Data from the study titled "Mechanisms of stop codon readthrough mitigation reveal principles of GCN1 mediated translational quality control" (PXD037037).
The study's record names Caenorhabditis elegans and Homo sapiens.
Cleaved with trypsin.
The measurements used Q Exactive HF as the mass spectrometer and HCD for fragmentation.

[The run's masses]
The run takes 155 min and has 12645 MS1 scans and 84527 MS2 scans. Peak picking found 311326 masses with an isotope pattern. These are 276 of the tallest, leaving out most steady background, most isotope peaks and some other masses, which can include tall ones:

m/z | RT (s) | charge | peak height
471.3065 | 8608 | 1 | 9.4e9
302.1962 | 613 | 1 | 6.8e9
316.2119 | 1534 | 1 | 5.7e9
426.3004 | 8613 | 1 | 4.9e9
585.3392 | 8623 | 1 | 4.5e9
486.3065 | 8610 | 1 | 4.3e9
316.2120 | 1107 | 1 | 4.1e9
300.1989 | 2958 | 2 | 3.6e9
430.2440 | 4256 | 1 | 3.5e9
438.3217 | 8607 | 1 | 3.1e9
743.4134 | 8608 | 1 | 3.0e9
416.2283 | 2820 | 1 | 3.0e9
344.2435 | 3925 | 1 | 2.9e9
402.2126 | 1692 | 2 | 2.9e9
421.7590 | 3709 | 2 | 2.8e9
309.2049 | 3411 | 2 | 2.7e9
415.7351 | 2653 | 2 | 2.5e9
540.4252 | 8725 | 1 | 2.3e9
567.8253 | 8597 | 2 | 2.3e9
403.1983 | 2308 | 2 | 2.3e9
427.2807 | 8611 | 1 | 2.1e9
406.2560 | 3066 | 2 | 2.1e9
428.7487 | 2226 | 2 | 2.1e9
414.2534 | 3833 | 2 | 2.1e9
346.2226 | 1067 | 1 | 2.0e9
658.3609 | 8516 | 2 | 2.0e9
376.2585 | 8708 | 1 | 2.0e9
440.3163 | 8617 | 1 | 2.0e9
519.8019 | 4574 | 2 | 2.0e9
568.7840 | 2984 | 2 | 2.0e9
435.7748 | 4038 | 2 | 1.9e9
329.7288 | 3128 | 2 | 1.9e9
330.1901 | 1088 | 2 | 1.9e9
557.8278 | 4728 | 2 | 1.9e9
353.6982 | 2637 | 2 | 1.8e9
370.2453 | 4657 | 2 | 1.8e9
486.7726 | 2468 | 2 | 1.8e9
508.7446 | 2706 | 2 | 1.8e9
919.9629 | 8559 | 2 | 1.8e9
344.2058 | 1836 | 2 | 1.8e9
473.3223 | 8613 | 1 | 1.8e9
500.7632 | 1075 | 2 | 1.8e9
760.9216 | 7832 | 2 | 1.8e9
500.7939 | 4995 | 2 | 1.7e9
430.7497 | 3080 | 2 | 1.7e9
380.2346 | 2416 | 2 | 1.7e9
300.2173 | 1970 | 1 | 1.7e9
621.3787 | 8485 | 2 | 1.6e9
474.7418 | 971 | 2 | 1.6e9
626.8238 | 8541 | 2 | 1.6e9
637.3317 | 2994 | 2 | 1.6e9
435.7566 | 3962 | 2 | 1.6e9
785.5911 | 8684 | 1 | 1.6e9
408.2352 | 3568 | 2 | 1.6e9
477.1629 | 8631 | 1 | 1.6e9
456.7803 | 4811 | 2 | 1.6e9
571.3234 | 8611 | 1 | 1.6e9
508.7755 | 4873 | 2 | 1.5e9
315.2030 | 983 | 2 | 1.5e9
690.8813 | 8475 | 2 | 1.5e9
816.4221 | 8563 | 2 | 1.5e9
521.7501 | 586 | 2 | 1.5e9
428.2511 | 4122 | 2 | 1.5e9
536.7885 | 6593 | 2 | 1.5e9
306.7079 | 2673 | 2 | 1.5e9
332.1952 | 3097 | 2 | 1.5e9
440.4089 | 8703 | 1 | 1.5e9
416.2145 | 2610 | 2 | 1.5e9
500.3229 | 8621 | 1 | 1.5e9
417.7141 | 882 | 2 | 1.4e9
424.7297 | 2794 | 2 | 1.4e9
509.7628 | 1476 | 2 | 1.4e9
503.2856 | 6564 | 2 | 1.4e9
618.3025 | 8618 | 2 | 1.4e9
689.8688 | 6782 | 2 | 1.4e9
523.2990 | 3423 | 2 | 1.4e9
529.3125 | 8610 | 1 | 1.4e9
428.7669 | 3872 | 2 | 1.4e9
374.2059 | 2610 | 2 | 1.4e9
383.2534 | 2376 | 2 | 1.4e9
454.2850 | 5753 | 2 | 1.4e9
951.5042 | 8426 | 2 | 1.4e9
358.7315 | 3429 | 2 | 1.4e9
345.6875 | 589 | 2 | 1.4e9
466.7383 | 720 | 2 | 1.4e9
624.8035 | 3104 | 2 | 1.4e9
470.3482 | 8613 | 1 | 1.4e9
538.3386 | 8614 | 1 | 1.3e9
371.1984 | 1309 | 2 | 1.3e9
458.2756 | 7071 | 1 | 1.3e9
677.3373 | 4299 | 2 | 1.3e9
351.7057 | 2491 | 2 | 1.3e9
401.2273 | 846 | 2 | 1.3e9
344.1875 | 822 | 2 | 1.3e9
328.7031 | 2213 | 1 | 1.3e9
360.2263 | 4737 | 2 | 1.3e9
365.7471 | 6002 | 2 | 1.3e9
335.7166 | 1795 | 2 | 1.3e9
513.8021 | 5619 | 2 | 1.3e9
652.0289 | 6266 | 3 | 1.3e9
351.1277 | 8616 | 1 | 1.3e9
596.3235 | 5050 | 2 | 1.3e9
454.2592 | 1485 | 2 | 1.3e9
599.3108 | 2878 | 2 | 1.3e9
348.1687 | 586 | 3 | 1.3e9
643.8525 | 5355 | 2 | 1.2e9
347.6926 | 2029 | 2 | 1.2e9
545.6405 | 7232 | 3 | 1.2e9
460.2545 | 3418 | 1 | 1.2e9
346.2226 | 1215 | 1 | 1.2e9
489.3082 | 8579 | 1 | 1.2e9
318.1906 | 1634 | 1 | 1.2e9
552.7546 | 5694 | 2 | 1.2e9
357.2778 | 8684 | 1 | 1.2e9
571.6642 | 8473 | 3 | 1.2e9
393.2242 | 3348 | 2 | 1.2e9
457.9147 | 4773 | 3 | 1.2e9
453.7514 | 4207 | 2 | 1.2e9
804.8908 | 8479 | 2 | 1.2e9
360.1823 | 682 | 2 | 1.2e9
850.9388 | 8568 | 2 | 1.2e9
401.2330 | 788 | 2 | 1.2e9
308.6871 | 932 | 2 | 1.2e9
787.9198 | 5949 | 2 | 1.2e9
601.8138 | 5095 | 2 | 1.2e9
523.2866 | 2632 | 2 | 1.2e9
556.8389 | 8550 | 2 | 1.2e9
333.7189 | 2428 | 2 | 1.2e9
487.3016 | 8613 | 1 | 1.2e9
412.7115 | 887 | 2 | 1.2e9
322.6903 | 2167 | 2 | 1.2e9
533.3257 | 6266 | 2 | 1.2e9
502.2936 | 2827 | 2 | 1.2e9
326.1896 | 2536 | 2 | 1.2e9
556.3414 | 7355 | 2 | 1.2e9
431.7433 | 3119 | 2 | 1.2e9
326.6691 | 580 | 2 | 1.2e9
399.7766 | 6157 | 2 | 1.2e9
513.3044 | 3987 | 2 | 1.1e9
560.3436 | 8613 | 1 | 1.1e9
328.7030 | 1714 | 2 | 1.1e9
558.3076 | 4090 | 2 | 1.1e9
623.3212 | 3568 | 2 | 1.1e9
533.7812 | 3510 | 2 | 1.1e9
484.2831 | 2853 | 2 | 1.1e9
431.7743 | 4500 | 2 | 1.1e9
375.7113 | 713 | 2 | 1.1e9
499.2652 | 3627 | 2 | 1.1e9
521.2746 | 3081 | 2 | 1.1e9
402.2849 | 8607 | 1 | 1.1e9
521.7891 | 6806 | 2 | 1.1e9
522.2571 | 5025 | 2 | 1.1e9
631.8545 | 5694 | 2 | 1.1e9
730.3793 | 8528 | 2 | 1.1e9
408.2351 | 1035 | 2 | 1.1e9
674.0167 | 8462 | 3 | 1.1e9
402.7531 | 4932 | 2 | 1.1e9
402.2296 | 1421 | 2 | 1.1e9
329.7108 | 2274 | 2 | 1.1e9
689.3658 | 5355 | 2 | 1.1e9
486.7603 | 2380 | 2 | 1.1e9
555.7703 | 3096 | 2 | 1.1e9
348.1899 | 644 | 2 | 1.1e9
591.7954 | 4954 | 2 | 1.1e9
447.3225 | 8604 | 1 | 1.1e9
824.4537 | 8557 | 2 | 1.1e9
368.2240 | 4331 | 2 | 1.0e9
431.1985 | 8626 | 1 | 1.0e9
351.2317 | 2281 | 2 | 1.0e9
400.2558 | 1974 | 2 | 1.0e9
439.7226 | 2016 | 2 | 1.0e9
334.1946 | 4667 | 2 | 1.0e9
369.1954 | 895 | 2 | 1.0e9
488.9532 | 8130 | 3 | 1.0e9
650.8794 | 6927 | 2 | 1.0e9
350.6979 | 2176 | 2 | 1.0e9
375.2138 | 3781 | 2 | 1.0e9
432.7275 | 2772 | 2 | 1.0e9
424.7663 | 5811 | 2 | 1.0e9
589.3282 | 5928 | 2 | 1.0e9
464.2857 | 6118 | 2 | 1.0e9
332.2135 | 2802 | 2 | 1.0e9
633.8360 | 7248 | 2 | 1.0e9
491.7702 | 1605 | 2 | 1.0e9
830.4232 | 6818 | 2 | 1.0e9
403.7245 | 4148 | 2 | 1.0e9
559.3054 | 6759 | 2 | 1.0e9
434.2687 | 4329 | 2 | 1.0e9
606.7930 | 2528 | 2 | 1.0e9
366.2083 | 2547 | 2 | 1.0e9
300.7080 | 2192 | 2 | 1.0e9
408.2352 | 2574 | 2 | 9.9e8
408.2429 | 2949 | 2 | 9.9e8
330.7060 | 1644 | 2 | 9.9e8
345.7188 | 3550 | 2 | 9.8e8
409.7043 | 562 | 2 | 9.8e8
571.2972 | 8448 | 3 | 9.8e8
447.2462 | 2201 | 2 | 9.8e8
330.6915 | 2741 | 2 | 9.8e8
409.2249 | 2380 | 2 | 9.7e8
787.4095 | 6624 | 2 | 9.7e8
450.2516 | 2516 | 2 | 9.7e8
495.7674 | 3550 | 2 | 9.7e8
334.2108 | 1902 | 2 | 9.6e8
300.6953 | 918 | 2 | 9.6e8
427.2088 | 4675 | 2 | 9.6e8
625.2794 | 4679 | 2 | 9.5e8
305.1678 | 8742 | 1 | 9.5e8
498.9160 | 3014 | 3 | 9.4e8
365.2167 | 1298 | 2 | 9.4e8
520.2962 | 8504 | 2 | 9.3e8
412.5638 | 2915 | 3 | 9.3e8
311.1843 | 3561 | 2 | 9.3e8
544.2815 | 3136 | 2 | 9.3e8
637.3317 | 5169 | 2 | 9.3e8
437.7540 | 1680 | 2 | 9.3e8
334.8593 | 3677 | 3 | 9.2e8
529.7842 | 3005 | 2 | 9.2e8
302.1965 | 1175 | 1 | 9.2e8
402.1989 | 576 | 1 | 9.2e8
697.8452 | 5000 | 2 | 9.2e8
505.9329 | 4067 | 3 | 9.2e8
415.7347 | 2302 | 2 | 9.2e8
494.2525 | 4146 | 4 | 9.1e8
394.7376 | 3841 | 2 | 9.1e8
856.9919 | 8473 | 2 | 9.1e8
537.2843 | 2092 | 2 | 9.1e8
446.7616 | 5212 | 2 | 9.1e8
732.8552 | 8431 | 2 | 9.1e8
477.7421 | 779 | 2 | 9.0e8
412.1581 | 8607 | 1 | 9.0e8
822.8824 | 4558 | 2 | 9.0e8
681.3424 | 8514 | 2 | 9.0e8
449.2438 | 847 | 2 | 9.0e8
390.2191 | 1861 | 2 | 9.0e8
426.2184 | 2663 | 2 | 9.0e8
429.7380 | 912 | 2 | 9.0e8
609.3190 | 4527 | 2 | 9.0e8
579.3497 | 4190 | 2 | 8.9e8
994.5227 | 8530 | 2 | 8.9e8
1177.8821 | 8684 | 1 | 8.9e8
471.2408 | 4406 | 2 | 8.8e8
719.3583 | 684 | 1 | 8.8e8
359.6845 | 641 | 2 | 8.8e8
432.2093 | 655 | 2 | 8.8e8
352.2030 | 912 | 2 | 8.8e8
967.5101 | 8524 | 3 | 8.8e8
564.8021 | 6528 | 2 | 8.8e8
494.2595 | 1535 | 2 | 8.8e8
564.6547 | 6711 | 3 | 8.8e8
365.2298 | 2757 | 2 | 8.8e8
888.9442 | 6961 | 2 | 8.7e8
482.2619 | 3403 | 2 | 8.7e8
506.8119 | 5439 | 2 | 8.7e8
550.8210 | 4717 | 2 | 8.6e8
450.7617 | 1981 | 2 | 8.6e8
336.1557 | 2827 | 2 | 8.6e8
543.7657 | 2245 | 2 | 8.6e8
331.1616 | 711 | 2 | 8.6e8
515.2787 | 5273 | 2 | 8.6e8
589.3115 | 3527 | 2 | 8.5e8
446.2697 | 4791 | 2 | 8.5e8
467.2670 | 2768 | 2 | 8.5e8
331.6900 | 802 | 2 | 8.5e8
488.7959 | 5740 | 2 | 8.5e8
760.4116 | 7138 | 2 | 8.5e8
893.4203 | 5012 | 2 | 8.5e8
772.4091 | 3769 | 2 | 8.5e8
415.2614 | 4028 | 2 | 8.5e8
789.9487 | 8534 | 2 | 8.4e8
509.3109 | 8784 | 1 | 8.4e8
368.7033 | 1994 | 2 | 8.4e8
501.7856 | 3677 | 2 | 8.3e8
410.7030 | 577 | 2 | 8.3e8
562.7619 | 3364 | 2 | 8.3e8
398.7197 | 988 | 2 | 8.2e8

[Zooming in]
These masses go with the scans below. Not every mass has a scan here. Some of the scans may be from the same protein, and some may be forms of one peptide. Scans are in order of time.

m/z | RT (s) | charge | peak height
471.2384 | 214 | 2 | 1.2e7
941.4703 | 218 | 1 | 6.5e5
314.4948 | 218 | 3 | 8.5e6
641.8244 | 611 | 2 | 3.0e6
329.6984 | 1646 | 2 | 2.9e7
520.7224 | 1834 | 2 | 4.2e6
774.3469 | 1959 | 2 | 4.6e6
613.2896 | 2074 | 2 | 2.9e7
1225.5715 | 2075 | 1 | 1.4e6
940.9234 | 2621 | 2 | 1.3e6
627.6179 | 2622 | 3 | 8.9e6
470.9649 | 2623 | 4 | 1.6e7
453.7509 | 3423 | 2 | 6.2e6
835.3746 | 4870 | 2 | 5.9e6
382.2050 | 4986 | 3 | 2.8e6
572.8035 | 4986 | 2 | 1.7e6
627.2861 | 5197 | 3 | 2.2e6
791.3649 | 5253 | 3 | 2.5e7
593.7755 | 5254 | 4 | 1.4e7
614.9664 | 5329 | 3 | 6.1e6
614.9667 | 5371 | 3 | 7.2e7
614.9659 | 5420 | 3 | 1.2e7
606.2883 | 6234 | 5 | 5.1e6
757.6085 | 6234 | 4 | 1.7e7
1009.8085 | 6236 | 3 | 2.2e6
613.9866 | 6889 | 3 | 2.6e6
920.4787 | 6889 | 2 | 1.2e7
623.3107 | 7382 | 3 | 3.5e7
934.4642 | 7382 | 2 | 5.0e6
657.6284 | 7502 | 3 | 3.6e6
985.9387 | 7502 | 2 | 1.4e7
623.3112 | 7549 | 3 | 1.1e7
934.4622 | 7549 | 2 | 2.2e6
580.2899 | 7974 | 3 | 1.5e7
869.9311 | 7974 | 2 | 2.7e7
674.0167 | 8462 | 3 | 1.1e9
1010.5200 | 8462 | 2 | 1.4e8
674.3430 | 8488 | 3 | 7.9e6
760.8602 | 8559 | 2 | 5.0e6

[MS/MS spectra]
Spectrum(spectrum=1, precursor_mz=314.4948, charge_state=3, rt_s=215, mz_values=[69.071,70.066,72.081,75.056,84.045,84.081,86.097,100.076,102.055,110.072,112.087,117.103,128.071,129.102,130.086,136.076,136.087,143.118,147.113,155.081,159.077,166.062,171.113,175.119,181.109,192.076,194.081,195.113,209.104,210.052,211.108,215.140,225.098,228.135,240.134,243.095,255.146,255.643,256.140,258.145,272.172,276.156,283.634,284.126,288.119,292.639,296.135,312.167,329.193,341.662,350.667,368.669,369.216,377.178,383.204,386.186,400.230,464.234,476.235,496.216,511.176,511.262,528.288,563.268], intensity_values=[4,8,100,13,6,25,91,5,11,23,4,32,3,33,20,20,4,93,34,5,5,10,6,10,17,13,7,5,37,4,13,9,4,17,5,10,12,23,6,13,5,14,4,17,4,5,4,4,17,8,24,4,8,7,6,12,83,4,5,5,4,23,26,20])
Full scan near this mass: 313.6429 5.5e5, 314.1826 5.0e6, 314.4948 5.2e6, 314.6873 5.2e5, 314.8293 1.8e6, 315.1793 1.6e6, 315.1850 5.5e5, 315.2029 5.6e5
Rank 1: GIAHSAEEK (confident, 99%)
From: Plant Late Embryo Abundant (LEA) related (lea-1, H2FLL1)
Matched peaks: 84.045 is imm E-H2O, 84.081 is imm K-NH3, 86.097 is imm L/I, 102.055 is imm E, 110.072 is imm H, 129.102 is y1-H2O, 130.086 is y1-NH3, 143.118 is a2, 147.113 is y1, 171.113 is b2, 258.145 is y2-H2O, 276.156 is y2, 288.119 is internal SAE, 296.135 is internal AHS, 341.662 is y6-H2O^2, 350.667 is y6^2, 377.178 is y7-H2O^2, 386.186 is y7^2, 476.235 is y4, 563.268 is y5

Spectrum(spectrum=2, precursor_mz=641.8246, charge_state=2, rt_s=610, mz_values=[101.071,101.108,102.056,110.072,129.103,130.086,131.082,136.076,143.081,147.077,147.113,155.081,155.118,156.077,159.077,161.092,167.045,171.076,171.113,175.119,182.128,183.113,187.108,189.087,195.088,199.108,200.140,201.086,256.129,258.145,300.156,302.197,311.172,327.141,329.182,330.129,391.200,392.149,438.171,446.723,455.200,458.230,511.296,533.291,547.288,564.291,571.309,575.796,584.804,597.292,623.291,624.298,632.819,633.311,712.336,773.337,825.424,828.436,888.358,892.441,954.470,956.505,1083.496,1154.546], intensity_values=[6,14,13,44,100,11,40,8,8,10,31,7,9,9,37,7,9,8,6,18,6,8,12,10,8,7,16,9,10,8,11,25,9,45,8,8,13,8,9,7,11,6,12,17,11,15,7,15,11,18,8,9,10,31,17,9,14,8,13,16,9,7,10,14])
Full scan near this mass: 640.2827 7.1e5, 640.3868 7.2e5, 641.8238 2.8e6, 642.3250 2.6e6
Rank 1: KAEELAK[+58.0055]QHGN (leaning, 75%)
From: ATP synthase subunit beta, mitochondrial (atp-2, P46561), if the peptide is right
Matched peaks: 101.071 is imm Q, 101.108 is a1, 102.056 is imm E, 110.072 is imm H, 182.128 is b2-H2O, 183.113 is b2-NH3, 200.140 is b2, 311.172 is b3-H2O, 327.141 is y3, 329.182 is b3, 330.129 is internal AEE, 438.171 is y4-NH3, 455.200 is y4, 458.230 is b4, 547.288 is b9^2, 571.309 is b5, 575.796 is b10^2, 632.819 is prec-H2O^2, 633.311 is prec-NH3^2, 712.336 is y6, 825.424 is y7, 828.436 is b7, 954.470 is y8, 956.505 is b8, 1083.496 is y9, 1154.546 is y10

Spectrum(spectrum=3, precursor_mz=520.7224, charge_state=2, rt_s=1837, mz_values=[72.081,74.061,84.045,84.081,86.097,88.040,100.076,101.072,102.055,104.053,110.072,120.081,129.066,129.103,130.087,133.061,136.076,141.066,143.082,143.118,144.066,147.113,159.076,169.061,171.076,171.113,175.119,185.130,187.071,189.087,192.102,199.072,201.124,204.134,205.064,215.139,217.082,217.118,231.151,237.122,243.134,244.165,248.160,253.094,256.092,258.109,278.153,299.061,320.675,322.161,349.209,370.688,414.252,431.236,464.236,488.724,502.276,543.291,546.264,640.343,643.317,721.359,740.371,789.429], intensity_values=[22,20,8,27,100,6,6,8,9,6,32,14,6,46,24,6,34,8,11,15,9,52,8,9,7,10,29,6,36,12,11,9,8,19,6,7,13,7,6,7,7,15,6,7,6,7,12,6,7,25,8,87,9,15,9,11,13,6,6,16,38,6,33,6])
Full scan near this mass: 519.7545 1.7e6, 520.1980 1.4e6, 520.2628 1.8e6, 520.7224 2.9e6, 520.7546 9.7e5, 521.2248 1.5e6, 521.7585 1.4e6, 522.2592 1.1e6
Rank 1: M[+15.9949]GDAWDTTK (fairly confident, 90%)
From: Plant Late Embryo Abundant (LEA) related (lea-1, H2FLL1)
Matched peaks: 74.061 is imm T, 84.081 is imm K-NH3, 88.040 is imm D, 104.053 is imm M, 129.103 is y1-H2O, 130.087 is y1-NH3, 141.066 is b2-CH4SO, 147.113 is y1, 205.064 is b2, 248.160 is y2, 256.092 is b3-CH4SO, 349.209 is y3, 464.236 is y4, 488.724 is prec-CH4SO^2, 721.359 is y6

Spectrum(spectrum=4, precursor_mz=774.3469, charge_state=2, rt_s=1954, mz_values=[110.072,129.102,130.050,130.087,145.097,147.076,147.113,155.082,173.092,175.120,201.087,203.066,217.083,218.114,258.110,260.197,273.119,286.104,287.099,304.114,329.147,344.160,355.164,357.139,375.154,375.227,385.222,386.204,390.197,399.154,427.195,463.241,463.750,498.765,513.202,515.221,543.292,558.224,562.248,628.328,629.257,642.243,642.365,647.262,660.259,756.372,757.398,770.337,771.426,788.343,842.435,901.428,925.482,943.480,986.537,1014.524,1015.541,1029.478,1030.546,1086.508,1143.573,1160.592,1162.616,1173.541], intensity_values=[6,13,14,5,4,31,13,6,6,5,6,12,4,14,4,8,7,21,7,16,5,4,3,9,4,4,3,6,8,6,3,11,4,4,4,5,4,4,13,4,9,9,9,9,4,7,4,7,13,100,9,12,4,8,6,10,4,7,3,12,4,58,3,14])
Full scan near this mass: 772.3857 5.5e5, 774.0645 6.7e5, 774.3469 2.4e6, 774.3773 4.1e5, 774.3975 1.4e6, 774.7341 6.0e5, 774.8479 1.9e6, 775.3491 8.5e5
Rank 1: SDTASGGAIPEGDNEK (confident, 99%)
From: Probable cytochrome c 2.2 (cyc-2.2, Q23240)
Matched peaks: 129.102 is y1-H2O, 130.087 is y1-NH3, 145.097 is internal TA-CO, 147.113 is y1, 155.082 is internal TA-H2O, 173.092 is internal TA, 203.066 is b2, 217.083 is internal DT, 273.119 is internal ASGG, 286.104 is b3-H2O, 287.099 is internal GDN, 304.114 is b3, 357.139 is b4-H2O, 375.154 is b4, 390.197 is y3, 399.154 is internal PEGD, 562.248 is y5, 629.257 is b8-H2O, 647.262 is b8, 770.337 is y7-H2O, 788.343 is y7, 901.428 is y8, 1029.478 is y10, 1086.508 is y11, 1173.541 is y12

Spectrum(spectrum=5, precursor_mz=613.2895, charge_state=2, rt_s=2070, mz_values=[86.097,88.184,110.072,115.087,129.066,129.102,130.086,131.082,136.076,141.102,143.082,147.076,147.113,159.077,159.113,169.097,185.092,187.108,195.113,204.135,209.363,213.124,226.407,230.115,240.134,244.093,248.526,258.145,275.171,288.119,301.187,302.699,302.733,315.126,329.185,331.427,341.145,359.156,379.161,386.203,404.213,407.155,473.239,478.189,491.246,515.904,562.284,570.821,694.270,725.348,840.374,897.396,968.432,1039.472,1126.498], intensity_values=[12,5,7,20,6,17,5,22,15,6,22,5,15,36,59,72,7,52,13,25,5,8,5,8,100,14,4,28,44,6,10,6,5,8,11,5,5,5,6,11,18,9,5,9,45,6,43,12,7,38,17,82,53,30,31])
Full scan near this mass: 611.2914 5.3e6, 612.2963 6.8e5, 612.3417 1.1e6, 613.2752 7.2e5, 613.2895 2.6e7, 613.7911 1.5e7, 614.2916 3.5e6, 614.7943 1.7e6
Rank 1: VSAAGDYASEAGK (confident, 99%)
From: Plant Late Embryo Abundant (LEA) related (lea-1, H2FLL1)
Matched peaks: 115.087 is internal AA-CO, 129.066 is internal AG, 129.102 is y1-H2O, 130.086 is y1-NH3, 131.082 is internal SA-CO, 136.076 is imm Y, 143.082 is internal AA, 147.113 is y1, 159.077 is internal SA, 159.113 is a2, 169.097 is b2-H2O, 187.108 is b2, 204.135 is y2, 230.115 is internal SAA, 240.134 is b3-H2O, 244.093 is internal AGD, 258.145 is b3, 275.171 is y3, 288.119 is internal ASE, 301.187 is a4, 329.185 is b4, 359.156 is internal ASEA, 386.203 is b5, 404.213 is y4, 407.155 is internal AGDY, 473.239 is y5-H2O, 491.246 is y5, 562.284 is y6, 725.348 is y7, 840.374 is y8, 897.396 is y9, 968.432 is y10, 1039.472 is y11, 1126.498 is y12

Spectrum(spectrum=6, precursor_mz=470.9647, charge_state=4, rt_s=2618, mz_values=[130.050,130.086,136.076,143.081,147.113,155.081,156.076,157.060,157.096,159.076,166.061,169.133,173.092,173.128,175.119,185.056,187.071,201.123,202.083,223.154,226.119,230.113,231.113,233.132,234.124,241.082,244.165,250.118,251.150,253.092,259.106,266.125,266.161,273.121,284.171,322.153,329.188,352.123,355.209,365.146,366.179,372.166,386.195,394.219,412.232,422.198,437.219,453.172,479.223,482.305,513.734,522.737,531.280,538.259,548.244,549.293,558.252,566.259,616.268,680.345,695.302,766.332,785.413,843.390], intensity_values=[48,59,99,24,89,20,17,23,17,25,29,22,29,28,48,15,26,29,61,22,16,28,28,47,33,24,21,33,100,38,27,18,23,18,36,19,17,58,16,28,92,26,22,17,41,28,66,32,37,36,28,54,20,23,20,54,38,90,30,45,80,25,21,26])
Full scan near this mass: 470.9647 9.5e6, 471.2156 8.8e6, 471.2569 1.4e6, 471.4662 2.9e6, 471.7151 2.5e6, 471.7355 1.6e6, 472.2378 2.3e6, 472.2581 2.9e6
Rank 1: LHDAEEAASNYMHGAHK (confident, 99%)
From: Plant Late Embryo Abundant (LEA) related (lea-1, H2FLL1)
Matched peaks: 130.086 is y1-NH3, 136.076 is imm Y, 143.081 is internal AA, 147.113 is y1, 159.076 is internal AS, 187.071 is internal DA, 202.083 is internal SN, 223.154 is a2, 230.113 is internal AAS, 251.150 is b2, 253.092 is internal HD, 266.125 is internal HGA, 266.161 is y2-H2O, 273.121 is internal ASN, 284.171 is y2, 355.209 is y3, 365.146 is internal SNY, 366.179 is b3, 394.219 is y4-H2O, 412.232 is y4, 422.198 is y7^2, 437.219 is b4, 453.172 is internal HDAE, 479.223 is y8^2, 513.734 is y9-H2O^2, 522.737 is y9^2, 538.259 is a5, 548.244 is b5-H2O, 549.293 is y5, 558.252 is y10^2, 566.259 is b5, 695.302 is b6, 766.332 is b7, 843.390 is y7

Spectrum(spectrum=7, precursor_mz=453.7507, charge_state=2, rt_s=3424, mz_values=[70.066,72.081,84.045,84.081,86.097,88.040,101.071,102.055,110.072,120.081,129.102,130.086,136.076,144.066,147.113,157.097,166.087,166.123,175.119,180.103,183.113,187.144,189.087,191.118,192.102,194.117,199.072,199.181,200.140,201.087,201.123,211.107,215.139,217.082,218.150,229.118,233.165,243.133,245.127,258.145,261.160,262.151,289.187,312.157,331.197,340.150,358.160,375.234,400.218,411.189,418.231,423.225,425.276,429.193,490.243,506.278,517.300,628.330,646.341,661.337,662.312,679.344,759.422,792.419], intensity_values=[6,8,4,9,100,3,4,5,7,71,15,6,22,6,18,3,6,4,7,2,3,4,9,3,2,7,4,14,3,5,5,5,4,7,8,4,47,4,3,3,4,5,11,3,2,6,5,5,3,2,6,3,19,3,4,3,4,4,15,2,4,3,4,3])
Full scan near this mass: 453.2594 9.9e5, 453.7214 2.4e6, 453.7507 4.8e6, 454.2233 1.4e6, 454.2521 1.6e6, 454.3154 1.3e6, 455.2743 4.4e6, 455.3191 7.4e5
Rank 1: FIEVEAAK (confident, 99%)
From: Probable cytochrome c 2.2 (cyc-2.2, Q23240)
Matched peaks: 72.081 is imm V, 84.045 is imm E-H2O, 84.081 is imm K-NH3, 86.097 is imm L/I, 102.055 is imm E, 120.081 is imm F, 129.102 is y1-H2O, 130.086 is y1-NH3, 147.113 is y1, 200.140 is y2-H2O, 201.087 is internal EA, 201.123 is y2-NH3, 211.107 is internal EV-H2O, 215.139 is internal IE-CO, 218.150 is y2, 229.118 is internal EV, 233.165 is a2, 243.133 is internal IE, 261.160 is b2, 289.187 is y3, 340.150 is internal EVE-H2O, 358.160 is internal EVE, 400.218 is y4-H2O, 418.231 is y4, 517.300 is y5, 628.330 is y6-H2O, 646.341 is y6, 759.422 is y7

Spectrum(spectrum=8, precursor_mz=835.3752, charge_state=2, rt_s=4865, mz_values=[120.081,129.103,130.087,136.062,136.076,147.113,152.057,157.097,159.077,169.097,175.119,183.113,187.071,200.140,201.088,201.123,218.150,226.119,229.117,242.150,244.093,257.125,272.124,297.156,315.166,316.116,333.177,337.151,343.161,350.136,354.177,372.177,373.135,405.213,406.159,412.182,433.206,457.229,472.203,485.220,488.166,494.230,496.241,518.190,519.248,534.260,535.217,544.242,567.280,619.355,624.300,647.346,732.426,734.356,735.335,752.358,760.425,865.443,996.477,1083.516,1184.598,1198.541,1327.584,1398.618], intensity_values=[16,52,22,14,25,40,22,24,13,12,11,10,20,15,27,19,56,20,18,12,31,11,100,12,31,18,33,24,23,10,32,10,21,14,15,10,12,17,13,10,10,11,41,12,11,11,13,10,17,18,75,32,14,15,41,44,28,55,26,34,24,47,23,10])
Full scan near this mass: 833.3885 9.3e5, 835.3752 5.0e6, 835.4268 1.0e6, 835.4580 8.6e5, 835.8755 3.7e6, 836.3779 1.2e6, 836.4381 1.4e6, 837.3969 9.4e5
Rank 1: VGDAEDSMIQGAYDAK (confident, 99%)
From: Plant Late Embryo Abundant (LEA) related (lea-1, H2FLL1)
Matched peaks: 129.103 is a2, 130.087 is y1-NH3, 136.076 is imm Y, 147.113 is y1, 157.097 is b2, 159.077 is internal DA-CO, 187.071 is internal DA, 200.140 is y2-H2O, 201.088 is internal AE, 201.123 is y2-NH3, 218.150 is y2, 242.150 is internal IQ, 244.093 is internal GDA, 257.125 is internal QGA, 272.124 is b3, 315.166 is y3-H2O, 316.116 is internal DAE, 333.177 is y3, 343.161 is b4, 350.136 is internal AYD, 373.135 is internal GDAE, 472.203 is b5, 496.241 is y4, 567.280 is y5, 624.300 is y6, 735.335 is y7-NH3, 752.358 is y7, 865.443 is y8, 996.477 is y9, 1083.516 is y10, 1198.541 is y11, 1327.584 is y12, 1398.618 is y13

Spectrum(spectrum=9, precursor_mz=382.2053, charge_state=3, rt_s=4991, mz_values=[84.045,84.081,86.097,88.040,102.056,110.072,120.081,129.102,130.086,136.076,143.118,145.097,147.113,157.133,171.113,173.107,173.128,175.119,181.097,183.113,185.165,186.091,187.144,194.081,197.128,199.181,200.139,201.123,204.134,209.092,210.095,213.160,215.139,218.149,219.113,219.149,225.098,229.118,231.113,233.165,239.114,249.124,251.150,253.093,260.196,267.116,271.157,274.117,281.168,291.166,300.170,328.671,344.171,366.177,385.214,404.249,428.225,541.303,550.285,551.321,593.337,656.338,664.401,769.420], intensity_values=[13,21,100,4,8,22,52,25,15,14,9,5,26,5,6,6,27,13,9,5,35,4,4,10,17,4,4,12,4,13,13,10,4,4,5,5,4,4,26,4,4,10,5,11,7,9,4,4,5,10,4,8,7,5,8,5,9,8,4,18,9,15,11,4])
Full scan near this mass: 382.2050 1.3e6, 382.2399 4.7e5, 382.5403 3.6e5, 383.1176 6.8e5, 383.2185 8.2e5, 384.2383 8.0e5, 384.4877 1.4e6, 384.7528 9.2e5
Rank 1: EFVLDLHSGK (confident, 99%)
From: Thioredoxin domain-containing protein (erp-44.1, Q304D5)
Matched peaks: 84.045 is imm E-H2O, 84.081 is imm K-NH3, 86.097 is imm L/I, 88.040 is imm D, 102.056 is a1, 110.072 is imm H, 120.081 is imm F, 129.102 is y1-H2O, 130.086 is y1-NH3, 147.113 is y1, 185.165 is internal VL-CO, 201.123 is internal LD-CO, 204.134 is y2, 213.160 is internal VL, 225.098 is internal HS, 229.118 is internal LD, 249.124 is a2, 251.150 is internal LH, 271.157 is y5^2, 291.166 is y3, 328.671 is y6^2, 366.177 is internal DLH, 385.214 is y7^2, 428.225 is y4, 541.303 is y5, 656.338 is y6, 769.420 is y7

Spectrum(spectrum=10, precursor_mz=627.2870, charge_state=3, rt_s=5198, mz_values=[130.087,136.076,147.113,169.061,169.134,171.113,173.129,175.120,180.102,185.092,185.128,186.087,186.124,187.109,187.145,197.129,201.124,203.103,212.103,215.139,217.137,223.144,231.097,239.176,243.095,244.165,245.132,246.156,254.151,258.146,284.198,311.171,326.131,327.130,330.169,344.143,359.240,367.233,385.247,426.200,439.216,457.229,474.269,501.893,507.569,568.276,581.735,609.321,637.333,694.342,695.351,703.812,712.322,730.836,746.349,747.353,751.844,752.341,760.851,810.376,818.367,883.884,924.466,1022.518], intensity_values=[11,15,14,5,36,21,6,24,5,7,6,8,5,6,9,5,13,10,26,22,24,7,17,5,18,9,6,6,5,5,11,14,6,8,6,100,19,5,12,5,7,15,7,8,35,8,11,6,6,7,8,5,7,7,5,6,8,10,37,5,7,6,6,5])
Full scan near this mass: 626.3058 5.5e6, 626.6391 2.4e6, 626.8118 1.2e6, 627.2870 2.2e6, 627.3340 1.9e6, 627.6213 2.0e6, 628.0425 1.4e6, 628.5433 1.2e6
Rank 1: unassigned

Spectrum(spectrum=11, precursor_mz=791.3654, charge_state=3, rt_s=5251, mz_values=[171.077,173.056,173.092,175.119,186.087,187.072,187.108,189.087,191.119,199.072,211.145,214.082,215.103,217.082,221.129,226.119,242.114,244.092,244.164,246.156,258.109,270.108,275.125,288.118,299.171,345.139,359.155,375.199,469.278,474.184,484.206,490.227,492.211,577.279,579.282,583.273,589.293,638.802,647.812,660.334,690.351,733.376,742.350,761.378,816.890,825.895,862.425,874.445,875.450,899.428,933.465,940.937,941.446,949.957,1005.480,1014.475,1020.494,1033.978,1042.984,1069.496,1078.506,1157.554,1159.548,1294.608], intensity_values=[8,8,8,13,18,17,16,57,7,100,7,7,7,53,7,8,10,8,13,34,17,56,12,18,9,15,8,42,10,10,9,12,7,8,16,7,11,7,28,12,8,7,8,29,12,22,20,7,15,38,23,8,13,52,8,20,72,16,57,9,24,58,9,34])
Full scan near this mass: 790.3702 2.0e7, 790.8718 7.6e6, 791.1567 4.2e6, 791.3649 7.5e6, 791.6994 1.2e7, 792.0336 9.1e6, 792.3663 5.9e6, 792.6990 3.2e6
Rank 1: DTAGETFENIHHSATTAVDEAR (confident, 99%)
From: Plant Late Embryo Abundant (LEA) related (lea-1, H2FLL1)
Matched peaks: 173.092 is internal TA, 175.119 is y1, 187.072 is internal GE, 187.108 is internal VD-CO, 189.087 is a2, 199.072 is b2-H2O, 215.103 is internal VD, 217.082 is b2, 244.092 is internal EN, 246.156 is y2, 258.109 is internal AGE, 270.108 is b3-H2O, 275.125 is internal HH, 288.118 is b3, 345.139 is b4, 359.155 is internal TAGE, 375.199 is y3, 474.184 is b5, 490.227 is y4, 492.211 is internal TFEN, 579.282 is y11^2, 589.293 is y5, 638.802 is y12-H2O^2, 647.812 is y12^2, 660.334 is y6, 761.378 is y7, 816.890 is y15-H2O^2, 825.895 is y15^2, 862.425 is y8, 899.428 is y16^2, 933.465 is y9, 941.446 is y17-NH3^2, 949.957 is y17^2, 1005.480 is y18-H2O^2, 1014.475 is y18^2, 1020.494 is y10, 1033.978 is y19-H2O^2, 1042.984 is y19^2, 1069.496 is y20-H2O^2, 1078.506 is y20^2, 1157.554 is y11, 1294.608 is y12

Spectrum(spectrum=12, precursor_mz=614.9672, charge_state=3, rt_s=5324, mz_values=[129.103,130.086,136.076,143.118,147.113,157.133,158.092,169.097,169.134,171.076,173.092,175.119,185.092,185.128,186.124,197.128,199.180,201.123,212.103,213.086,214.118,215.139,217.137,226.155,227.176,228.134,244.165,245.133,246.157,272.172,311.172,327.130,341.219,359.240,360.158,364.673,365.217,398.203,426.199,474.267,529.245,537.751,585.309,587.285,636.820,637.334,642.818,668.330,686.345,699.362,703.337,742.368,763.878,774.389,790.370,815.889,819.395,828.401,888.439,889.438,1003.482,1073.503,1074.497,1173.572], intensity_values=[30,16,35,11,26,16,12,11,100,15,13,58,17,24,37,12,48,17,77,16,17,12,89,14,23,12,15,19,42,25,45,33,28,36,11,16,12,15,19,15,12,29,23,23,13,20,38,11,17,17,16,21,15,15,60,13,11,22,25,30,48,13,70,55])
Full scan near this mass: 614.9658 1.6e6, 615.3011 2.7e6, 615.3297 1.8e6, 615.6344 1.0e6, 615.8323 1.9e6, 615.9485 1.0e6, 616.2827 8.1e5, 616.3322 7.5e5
Rank 1: IMDPNVVGQ[+0.9840]NHYDIAR (fairly confident, 85%) or IMDPNVVGQN[+0.9840]HYDIAR (doubtful, 15%)
Too few site-determining ions to place the modification firmly.
From: ATP synthase subunit beta, mitochondrial (atp-2, P46561)
Matched peaks for the first candidate: 136.076 is imm Y, 158.092 is y1-NH3, 175.119 is y1, 217.137 is a2, 245.133 is b2, 246.157 is y2, 311.172 is internal PNV, 327.130 is internal DPN, 359.240 is y3, 360.158 is b3, 426.199 is internal DPNV, 474.267 is y4, 537.751 is y9^2, 587.285 is y10^2, 636.820 is y11^2, 637.334 is y5, 742.368 is y13^2, 774.389 is y6, 790.370 is b14-H2O^2, 888.439 is y7, 1074.497 is y9, 1173.572 is y10

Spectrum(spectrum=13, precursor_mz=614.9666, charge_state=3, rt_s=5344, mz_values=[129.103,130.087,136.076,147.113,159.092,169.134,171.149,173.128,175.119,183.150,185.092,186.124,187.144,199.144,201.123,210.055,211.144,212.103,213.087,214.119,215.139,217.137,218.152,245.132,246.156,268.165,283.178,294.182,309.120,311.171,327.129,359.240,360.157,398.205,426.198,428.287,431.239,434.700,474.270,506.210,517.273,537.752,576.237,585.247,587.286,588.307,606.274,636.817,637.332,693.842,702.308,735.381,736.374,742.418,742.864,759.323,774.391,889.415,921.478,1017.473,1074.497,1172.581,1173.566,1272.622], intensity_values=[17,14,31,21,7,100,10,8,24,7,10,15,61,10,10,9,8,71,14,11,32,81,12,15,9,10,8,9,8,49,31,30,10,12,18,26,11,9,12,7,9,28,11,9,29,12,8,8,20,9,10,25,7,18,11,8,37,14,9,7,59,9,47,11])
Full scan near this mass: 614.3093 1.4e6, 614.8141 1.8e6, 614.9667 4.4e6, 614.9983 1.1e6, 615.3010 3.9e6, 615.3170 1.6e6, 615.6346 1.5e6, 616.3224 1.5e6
The same precursor as scan 12 and at about the same time. A modification may sit on another residue here, which would move the fragments between the two sites. Recurring here: scan 12's y4, y5, y6, y9, y9^2, y10, y10^2 and y11^2.
Rank 1: IMDPNVVGQN[+0.9840]HYDIAR (confident, 98%)
From: ATP synthase subunit beta, mitochondrial (atp-2, P46561)
Matched peaks: 136.076 is imm Y, 175.119 is y1, 217.137 is a2, 245.132 is b2, 246.156 is y2, 311.171 is internal PNV, 327.129 is internal DPN, 359.240 is y3, 360.157 is b3, 426.198 is internal DPNV, 474.270 is y4, 537.752 is y9^2, 587.286 is y10^2, 636.817 is y11^2, 637.332 is y5, 693.842 is y12^2, 774.391 is y6, 889.415 is y7, 1017.473 is y8, 1074.497 is y9, 1173.566 is y10, 1272.622 is y11

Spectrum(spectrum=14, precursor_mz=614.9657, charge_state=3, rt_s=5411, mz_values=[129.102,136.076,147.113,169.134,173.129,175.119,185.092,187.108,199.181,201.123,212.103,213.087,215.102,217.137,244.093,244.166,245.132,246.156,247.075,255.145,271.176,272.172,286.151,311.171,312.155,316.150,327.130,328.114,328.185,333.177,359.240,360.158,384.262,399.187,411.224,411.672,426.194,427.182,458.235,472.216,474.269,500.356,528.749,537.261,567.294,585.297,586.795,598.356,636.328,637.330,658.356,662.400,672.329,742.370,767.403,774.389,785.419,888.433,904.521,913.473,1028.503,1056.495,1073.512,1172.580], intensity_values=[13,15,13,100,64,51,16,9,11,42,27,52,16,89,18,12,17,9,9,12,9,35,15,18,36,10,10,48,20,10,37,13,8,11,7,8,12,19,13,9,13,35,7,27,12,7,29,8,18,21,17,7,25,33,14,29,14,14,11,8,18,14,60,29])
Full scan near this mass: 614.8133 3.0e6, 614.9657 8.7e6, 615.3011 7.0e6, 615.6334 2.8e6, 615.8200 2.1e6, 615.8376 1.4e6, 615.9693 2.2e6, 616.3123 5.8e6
Same precursor as scan 13. A modification may sit on another residue here, which would move the fragments between the two sites. The peaks in common include scan 13's b2, b3, y1, y2, y3, y4, y5 and y6.
Rank 1: IMDPN[+0.9840]VVGQNHYDIAR (confident, 98%)
From: ATP synthase subunit beta, mitochondrial (atp-2, P46561)
Matched peaks: 136.076 is imm Y, 175.119 is y1, 217.137 is a2, 245.132 is b2, 246.156 is y2, 312.155 is internal PN[+0.9840]V, 328.114 is internal DPN[+0.9840], 359.240 is y3, 360.158 is b3, 411.224 is internal PN[+0.9840]VV, 427.182 is internal DPN[+0.9840]V, 474.269 is y4, 528.749 is y9-NH3^2, 537.261 is y9^2, 586.795 is y10^2, 636.328 is y11^2, 637.330 is y5, 742.370 is y13^2, 774.389 is y6, 888.433 is y7, 1056.495 is y9-NH3, 1073.512 is y9, 1172.580 is y10

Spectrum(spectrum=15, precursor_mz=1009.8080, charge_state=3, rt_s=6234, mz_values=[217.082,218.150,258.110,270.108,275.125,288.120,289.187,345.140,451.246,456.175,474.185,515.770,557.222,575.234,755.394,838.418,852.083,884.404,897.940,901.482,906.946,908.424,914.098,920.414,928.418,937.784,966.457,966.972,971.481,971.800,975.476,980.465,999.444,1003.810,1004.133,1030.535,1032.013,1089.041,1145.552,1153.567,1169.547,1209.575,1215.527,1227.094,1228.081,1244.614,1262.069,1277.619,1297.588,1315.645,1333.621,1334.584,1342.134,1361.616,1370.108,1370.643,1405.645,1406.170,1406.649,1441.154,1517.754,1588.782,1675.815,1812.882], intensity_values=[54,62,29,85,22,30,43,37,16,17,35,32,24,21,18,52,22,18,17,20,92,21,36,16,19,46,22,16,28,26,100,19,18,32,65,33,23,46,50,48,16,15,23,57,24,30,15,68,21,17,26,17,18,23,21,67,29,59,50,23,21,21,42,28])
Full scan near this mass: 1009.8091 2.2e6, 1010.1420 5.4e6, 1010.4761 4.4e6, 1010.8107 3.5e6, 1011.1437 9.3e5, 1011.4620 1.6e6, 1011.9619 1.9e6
Compared with scan 11, the neutral mass is about 655.33 Da heavier. Recurring here: that scan's b2, b3, b4 and b5. Shifted by that mass: scan 11's y2 to 901.482 (y9 here), y3 to 1030.535 (y10 here), y4 to 1145.552 (y11 here), y5 to 1244.614 (y12 here), y6 to 1315.645 (y13 here).
Rank 1: DTAGETFENIHHSATTAVDEARENAAAAK (confident, 99%)
From: Plant Late Embryo Abundant (LEA) related (lea-1, H2FLL1)
Matched peaks: 217.082 is b2, 218.150 is y2, 258.110 is internal AGE, 270.108 is b3-H2O, 275.125 is internal HH, 288.120 is b3, 289.187 is y3, 345.140 is b4, 451.246 is y9^2, 456.175 is b5-H2O, 474.185 is b5, 515.770 is y10^2, 557.222 is b6-H2O, 575.234 is b6, 838.418 is y17^2, 897.940 is y18-H2O^2, 901.482 is y9, 906.946 is y18^2, 914.098 is y26^3, 937.784 is y27^3, 966.457 is y19-H2O^2, 966.972 is y19-NH3^2, 975.476 is y19^2, 999.444 is b19^2, 1003.810 is prec-H2O^3, 1004.133 is prec-NH3^3, 1030.535 is y10, 1032.013 is y20^2, 1089.041 is y21^2, 1145.552 is y11, 1153.567 is y22^2, 1215.527 is b11, 1227.094 is y23^2, 1244.614 is y12, 1277.619 is y24^2, 1315.645 is y13, 1333.621 is y25-NH3^2, 1334.584 is b25^2, 1342.134 is y25^2, 1361.616 is b26-NH3^2, 1370.108 is b26^2, 1370.643 is y26^2, 1405.645 is b27^2, 1406.170 is y27^2, 1441.154 is b28^2, 1517.754 is y15, 1588.782 is y16, 1675.815 is y17, 1812.882 is y18

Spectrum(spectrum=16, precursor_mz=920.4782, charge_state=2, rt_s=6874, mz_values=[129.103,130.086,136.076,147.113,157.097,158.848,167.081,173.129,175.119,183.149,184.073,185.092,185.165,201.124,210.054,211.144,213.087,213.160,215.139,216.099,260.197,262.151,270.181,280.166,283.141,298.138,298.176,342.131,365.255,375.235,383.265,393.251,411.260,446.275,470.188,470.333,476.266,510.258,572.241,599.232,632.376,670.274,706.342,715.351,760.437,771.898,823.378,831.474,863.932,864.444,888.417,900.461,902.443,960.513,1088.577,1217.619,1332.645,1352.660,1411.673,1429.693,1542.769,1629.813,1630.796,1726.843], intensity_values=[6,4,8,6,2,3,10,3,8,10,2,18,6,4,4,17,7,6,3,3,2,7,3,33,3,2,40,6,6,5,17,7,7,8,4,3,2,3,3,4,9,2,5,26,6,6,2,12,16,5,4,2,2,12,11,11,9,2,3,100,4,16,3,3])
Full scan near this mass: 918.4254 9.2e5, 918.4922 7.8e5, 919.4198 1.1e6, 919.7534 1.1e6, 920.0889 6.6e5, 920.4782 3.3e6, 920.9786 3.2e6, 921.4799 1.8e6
Rank 1: IPSLPDEQEAQSVALSR (confident, 99%)
From: CaDmium Responsive (cdr-4, G5EDZ7)
Matched peaks: 157.097 is internal PS-CO, 167.081 is internal PS-H2O, 173.129 is internal SL-CO, 175.119 is y1, 183.149 is a2, 185.092 is internal PS, 201.124 is internal SL, 211.144 is b2, 213.087 is internal PD, 216.099 is internal QS, 262.151 is y2, 270.181 is a3, 280.166 is b3-H2O, 298.176 is b3, 342.131 is internal PDE, 375.235 is y3, 383.265 is a4, 393.251 is b4-H2O, 411.260 is b4, 446.275 is y4, 470.188 is internal PDEQ, 510.258 is internal PSLPD, 599.232 is internal PDEQE, 632.376 is y6, 670.274 is internal PDEQEA, 706.342 is y13-H2O^2, 715.351 is y13^2, 760.437 is y7, 771.898 is y14^2, 831.474 is y8, 863.932 is y16^2, 960.513 is y9, 1088.577 is y10, 1217.619 is y11, 1332.645 is y12, 1411.673 is y13-H2O, 1429.693 is y13, 1542.769 is y14, 1629.813 is y15, 1726.843 is y16

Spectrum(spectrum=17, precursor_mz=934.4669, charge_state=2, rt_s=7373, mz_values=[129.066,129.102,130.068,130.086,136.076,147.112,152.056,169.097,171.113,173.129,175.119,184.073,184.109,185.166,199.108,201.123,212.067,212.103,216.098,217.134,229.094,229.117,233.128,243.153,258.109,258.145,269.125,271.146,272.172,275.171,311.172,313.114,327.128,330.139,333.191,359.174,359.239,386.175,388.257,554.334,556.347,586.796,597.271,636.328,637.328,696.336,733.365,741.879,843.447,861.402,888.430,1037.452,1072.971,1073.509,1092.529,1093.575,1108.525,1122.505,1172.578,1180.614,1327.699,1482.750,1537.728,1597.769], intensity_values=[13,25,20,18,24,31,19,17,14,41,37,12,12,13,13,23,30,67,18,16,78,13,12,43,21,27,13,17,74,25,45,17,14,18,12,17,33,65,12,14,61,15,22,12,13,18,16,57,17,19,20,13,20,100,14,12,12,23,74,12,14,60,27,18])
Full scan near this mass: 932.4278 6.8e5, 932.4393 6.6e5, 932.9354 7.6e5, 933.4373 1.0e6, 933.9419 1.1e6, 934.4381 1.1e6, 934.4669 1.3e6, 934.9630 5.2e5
Against scan 12, this peptide measures about 25.04 Da heavier. Recurring here: scan 12's y1, y3, y5 and y7.
Rank 1: [+26.0157]-IMDPNVVGQNHYDIAR (fairly confident, 85%)
From: ATP synthase subunit beta, mitochondrial (atp-2, P46561)
Matched peaks: 136.076 is imm Y, 175.119 is y1, 243.153 is a2, 271.146 is b2, 311.172 is internal PNV, 327.128 is internal DPN, 359.239 is y3, 386.175 is b3, 586.796 is y10^2, 597.271 is b5, 636.328 is y11^2, 637.328 is y5, 696.336 is b6, 733.365 is y13-NH3^2, 741.879 is y13^2, 888.430 is y7, 1073.509 is y9, 1172.578 is y10, 1482.750 is y13, 1597.769 is y14

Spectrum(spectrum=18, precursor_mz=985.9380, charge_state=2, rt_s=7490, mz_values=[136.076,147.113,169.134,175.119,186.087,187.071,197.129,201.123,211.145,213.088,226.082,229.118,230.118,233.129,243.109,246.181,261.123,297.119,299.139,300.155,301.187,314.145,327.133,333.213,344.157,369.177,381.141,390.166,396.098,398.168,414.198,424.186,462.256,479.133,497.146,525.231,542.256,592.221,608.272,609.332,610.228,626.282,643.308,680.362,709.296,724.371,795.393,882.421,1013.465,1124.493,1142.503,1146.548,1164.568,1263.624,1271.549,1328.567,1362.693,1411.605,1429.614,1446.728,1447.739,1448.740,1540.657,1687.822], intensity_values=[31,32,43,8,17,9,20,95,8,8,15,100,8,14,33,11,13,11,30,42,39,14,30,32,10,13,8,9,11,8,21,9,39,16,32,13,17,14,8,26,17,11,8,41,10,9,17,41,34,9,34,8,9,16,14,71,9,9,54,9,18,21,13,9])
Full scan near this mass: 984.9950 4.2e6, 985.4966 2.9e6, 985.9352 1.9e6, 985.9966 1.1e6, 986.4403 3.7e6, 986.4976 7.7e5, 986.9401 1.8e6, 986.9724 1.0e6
Rank 1: DLANQTGEEMSDAFESVK (confident, 99%)
From: Plant Late Embryo Abundant (LEA) related (lea-1, H2FLL1)
Matched peaks: 147.113 is y1, 186.087 is internal AN, 187.071 is internal GE, 201.123 is a2, 229.118 is b2, 243.109 is internal NQ, 246.181 is y2, 300.155 is b3, 314.145 is internal ANQ, 333.213 is y3, 344.157 is internal NQT, 414.198 is b4, 462.256 is y4, 525.231 is b5-NH3, 542.256 is b5, 626.282 is b6-NH3, 643.308 is b6, 680.362 is y6, 795.393 is y7, 882.421 is y8, 1013.465 is y9, 1124.493 is y10-H2O, 1142.503 is y10, 1271.549 is y11, 1328.567 is y12, 1411.605 is y13-H2O, 1429.614 is y13, 1540.657 is y14-NH3

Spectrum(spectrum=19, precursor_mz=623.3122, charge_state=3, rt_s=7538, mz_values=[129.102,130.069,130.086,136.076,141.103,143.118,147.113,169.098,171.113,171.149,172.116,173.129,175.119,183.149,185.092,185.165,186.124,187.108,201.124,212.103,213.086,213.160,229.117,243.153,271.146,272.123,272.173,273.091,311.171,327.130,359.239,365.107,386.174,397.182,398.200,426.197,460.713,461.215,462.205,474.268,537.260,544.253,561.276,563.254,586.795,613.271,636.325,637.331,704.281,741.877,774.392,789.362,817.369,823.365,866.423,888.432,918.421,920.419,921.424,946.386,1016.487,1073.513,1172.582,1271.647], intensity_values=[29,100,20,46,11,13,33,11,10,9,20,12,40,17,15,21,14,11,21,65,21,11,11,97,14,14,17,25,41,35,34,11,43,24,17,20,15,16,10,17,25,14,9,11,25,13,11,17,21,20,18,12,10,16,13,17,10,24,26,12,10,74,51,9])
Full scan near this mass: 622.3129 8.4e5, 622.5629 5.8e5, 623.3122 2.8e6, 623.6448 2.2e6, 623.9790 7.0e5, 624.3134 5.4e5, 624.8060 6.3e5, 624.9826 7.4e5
Same neutral mass as scan 17, at another charge, but 3 min later. The peaks in common include scan 17's y3, y5, y7, y9, y10, y10^2, y11^2 and y13^2.
Rank 1: [+26.0157]-IMDPNVVGQNHYDIAR (fairly confident, 85%)
From: ATP synthase subunit beta, mitochondrial (atp-2, P46561)
Matched peaks: 136.076 is imm Y, 175.119 is y1, 243.153 is a2, 271.146 is b2, 311.171 is internal PNV, 327.130 is internal DPN, 359.239 is y3, 386.174 is b3, 426.197 is internal DPNV, 474.268 is y4, 537.260 is y9^2, 586.795 is y10^2, 636.325 is y11^2, 637.331 is y5, 741.877 is y13^2, 774.392 is y6, 888.432 is y7, 1016.487 is y8, 1073.513 is y9, 1172.582 is y10, 1271.647 is y11

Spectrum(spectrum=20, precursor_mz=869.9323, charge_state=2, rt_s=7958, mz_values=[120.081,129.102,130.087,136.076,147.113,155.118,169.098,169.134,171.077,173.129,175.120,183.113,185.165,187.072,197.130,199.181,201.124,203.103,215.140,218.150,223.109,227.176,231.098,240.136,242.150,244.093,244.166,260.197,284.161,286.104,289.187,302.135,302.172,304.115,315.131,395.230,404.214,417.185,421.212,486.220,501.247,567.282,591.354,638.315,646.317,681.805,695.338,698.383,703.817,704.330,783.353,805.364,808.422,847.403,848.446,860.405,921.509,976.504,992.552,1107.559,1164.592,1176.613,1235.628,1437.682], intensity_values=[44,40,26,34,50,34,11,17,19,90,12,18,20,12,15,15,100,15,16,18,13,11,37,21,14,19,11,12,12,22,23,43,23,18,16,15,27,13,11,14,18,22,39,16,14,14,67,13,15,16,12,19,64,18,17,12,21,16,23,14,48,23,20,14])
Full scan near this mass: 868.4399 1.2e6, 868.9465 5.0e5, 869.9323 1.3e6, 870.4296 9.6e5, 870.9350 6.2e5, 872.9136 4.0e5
Rank 1: SLTSDAGDAILGAYDAAK (confident, 99%)
From: Plant Late Embryo Abundant (LEA) related (lea-1, H2FLL1)
Matched peaks: 129.102 is y1-H2O, 130.087 is y1-NH3, 136.076 is imm Y, 147.113 is y1, 173.129 is a2, 183.113 is b2-H2O, 187.072 is internal DA, 197.130 is internal LT-H2O, 199.181 is internal IL-CO, 201.124 is b2, 215.140 is internal LT, 218.150 is y2, 227.176 is internal IL, 242.150 is internal LGA, 244.093 is internal DAG, 284.161 is b3-H2O, 286.104 is internal TSD-H2O, 289.187 is y3, 302.172 is b3, 304.115 is internal TSD, 315.131 is internal AGDA, 404.214 is y4, 486.220 is b5-H2O, 567.282 is y5, 638.315 is y6, 695.338 is y7, 808.422 is y8, 921.509 is y9, 1107.559 is y11, 1164.592 is y12, 1235.628 is y13, 1437.682 is y15

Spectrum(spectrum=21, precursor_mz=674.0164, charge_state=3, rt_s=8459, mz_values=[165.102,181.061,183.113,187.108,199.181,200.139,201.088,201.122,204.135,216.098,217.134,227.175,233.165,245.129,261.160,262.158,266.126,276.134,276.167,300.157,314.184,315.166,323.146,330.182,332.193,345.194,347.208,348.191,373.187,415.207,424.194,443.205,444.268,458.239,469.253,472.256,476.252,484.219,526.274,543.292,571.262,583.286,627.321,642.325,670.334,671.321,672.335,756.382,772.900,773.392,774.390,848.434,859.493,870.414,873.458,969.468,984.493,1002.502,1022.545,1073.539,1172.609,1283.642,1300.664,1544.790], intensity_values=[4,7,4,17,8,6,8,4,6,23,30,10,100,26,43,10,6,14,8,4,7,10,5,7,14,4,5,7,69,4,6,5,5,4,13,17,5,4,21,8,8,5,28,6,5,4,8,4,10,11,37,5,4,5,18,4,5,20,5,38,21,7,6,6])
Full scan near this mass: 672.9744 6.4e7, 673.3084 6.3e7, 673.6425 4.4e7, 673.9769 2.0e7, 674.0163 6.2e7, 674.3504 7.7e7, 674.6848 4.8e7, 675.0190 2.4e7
Rank 1: FLSQPFQVAEVFTGHQGK (confident, 99%)
From: ATP synthase subunit beta, mitochondrial (atp-2, P46561)
Matched peaks: 183.113 is internal LS-H2O, 187.108 is y2-NH3, 201.088 is internal AE, 201.122 is internal LS, 204.135 is y2, 216.098 is internal SQ, 217.134 is internal PF-CO, 233.165 is a2, 245.129 is internal PF, 261.160 is b2, 266.126 is internal HQ, 276.134 is internal FQ, 300.157 is internal VAE, 314.184 is y3-H2O, 315.166 is y3-NH3, 323.146 is internal GHQ, 330.182 is b3-H2O, 332.193 is y3, 348.191 is b3, 373.187 is internal QPF, 424.194 is internal TGHQ, 443.205 is internal FTGH, 458.239 is b4-H2O, 469.253 is y4, 472.256 is internal PFQV, 476.252 is b4, 526.274 is y5, 543.292 is internal PFQVA, 627.321 is y6, 642.325 is y12-NH3^2, 672.335 is internal PFQVAE, 756.382 is y7-H2O, 772.900 is y14^2, 774.390 is y7, 848.434 is b7, 873.458 is y8, 984.493 is y9-H2O, 1002.502 is y9, 1073.539 is y10, 1172.609 is y11, 1283.642 is y12-NH3, 1300.664 is y12, 1544.790 is y14

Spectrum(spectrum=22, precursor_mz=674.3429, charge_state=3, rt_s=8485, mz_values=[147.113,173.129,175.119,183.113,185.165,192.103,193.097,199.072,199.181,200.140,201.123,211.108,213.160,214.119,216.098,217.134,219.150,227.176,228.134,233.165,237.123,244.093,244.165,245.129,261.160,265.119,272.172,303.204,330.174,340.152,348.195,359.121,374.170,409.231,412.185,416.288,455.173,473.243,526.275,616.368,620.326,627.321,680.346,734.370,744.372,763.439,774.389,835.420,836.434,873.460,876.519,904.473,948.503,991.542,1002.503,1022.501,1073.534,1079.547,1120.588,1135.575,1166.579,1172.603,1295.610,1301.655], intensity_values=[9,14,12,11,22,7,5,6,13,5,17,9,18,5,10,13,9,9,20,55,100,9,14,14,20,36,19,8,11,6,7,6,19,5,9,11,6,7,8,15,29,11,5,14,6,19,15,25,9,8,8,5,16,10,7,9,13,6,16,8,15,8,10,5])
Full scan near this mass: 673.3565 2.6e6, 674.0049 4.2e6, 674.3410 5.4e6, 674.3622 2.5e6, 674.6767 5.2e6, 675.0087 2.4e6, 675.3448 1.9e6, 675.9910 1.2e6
Relative to scan 21, the neutral mass is about 0.98 Da heavier. Recurring here: that scan's b3, y5, y6, y7, y8, y9, y10 and y11. Shifted by that mass: that scan's y12 to 1301.655.
Rank 1: FLSQPFQ[+0.9840]VAEVFTGHQGK (fairly confident, 85%) or FLSQ[+0.9840]PFQVAEVFTGHQGK (doubtful, 10%)
Too few site-determining ions to place the modification firmly.
From: ATP synthase subunit beta, mitochondrial (atp-2, P46561)
Matched peaks for the first candidate: 147.113 is y1, 233.165 is a2, 261.160 is b2, 348.195 is b3, 526.275 is y5, 627.321 is y6, 774.389 is y7, 873.460 is y8, 1002.503 is y9, 1073.534 is y10, 1172.603 is y11, 1301.655 is y12

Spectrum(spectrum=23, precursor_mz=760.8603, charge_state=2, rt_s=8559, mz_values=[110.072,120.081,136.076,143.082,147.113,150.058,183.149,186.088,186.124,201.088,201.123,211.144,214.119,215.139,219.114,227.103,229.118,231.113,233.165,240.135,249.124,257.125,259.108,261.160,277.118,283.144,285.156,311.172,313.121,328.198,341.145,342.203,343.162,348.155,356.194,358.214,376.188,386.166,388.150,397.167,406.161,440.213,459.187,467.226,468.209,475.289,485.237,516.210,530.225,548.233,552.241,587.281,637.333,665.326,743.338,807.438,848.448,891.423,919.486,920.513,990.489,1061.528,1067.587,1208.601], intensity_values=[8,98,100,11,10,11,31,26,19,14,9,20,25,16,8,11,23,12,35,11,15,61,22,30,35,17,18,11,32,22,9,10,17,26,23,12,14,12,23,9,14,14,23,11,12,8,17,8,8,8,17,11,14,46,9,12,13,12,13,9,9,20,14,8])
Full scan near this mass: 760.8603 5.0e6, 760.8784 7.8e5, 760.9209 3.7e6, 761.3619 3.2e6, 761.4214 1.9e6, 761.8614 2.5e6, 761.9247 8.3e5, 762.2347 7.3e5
Rank 1: GELDHLPEVAFYM (confident, 99%)
From: ATP synthase subunit beta, mitochondrial (atp-2, P46561)
Matched peaks: 110.072 is imm H, 120.081 is imm F, 136.076 is imm Y, 150.058 is y1, 313.121 is y2, 397.167 is b4-H2O, 552.241 is b5, 637.333 is a6, 665.326 is b6, 891.423 is b8, 990.489 is b9, 1061.528 is b10, 1208.601 is b11

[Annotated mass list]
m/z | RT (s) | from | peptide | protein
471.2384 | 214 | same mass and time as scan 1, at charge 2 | GIAHSAEEK | lea-1
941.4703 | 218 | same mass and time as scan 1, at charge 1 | GIAHSAEEK | lea-1
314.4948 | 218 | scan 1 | GIAHSAEEK | lea-1
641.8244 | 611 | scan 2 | KAEELAK[+58.0055]QHGN (uncertain) | atp-2, if the peptide is right
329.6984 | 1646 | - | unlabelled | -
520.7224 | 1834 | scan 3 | M[+15.9949]GDAWDTTK | lea-1
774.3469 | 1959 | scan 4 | SDTASGGAIPEGDNEK | cyc-2.2
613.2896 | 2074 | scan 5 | VSAAGDYASEAGK | lea-1
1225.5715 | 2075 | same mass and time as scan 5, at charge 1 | VSAAGDYASEAGK | lea-1
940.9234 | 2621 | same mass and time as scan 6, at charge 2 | LHDAEEAASNYMHGAHK | lea-1
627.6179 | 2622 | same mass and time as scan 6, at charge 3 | LHDAEEAASNYMHGAHK | lea-1
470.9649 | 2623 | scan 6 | LHDAEEAASNYMHGAHK | lea-1
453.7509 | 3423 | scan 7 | FIEVEAAK | cyc-2.2
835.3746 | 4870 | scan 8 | VGDAEDSMIQGAYDAK | lea-1
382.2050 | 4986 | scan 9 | EFVLDLHSGK | erp-44.1
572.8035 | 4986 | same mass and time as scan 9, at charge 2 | EFVLDLHSGK | erp-44.1
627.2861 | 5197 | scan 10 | unlabelled | -
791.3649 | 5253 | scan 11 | DTAGETFENIHHSATTAVDEAR | lea-1
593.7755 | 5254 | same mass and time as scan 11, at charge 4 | DTAGETFENIHHSATTAVDEAR | lea-1
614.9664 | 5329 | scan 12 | IMDPNVVGQ[+0.9840]NHYDIAR (site uncertain) | atp-2
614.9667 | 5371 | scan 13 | IMDPNVVGQN[+0.9840]HYDIAR | atp-2
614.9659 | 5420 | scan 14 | IMDPN[+0.9840]VVGQNHYDIAR | atp-2
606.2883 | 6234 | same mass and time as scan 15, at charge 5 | DTAGETFENIHHSATTAVDEARENAAAAK | lea-1
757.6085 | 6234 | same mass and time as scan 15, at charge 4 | DTAGETFENIHHSATTAVDEARENAAAAK | lea-1
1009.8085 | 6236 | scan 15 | DTAGETFENIHHSATTAVDEARENAAAAK | lea-1
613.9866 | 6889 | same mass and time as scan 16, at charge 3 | IPSLPDEQEAQSVALSR | cdr-4
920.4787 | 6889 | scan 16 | IPSLPDEQEAQSVALSR | cdr-4
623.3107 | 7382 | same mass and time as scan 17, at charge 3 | [+26.0157]-IMDPNVVGQNHYDIAR | atp-2
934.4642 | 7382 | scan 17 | [+26.0157]-IMDPNVVGQNHYDIAR | atp-2
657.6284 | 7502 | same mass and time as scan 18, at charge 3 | DLANQTGEEMSDAFESVK | lea-1
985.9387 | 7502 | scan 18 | DLANQTGEEMSDAFESVK | lea-1
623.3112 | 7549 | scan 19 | [+26.0157]-IMDPNVVGQNHYDIAR | atp-2
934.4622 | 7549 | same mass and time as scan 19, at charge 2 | [+26.0157]-IMDPNVVGQNHYDIAR | atp-2
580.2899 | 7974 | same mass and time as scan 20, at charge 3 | SLTSDAGDAILGAYDAAK | lea-1
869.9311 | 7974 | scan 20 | SLTSDAGDAILGAYDAAK | lea-1
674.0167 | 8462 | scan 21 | FLSQPFQVAEVFTGHQGK | atp-2
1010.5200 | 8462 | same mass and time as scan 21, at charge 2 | FLSQPFQVAEVFTGHQGK | atp-2
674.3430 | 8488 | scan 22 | FLSQPFQ[+0.9840]VAEVFTGHQGK (site uncertain) | atp-2
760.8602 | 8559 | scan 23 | GELDHLPEVAFYM | atp-2

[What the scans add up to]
- Scans 1, 3, 5, 6, 8, 11, 15, 18 and 20: 9 peptides of Plant Late Embryo Abundant (LEA) related (lea-1, H2FLL1). These scans cover residues 143-155, 157-172, 240-257, 413-421, 899-916, 1142-1170, 1190-1198 and 1239-1255 of its 1397 residues.
- Scans 4 and 7: 2 peptides of Probable cytochrome c 2.2 (cyc-2.2, Q23240). These scans cover residues 6-21 and 112-119 of its 123 residues.
- Scans 12, 13, 14, 17, 19, 21, 22 and 23: 3 peptides of ATP synthase subunit beta, mitochondrial (atp-2, P46561). These scans cover residues 416-431, 472-489 and 506-518 of its 538 residues. Scan 2 may belong here too.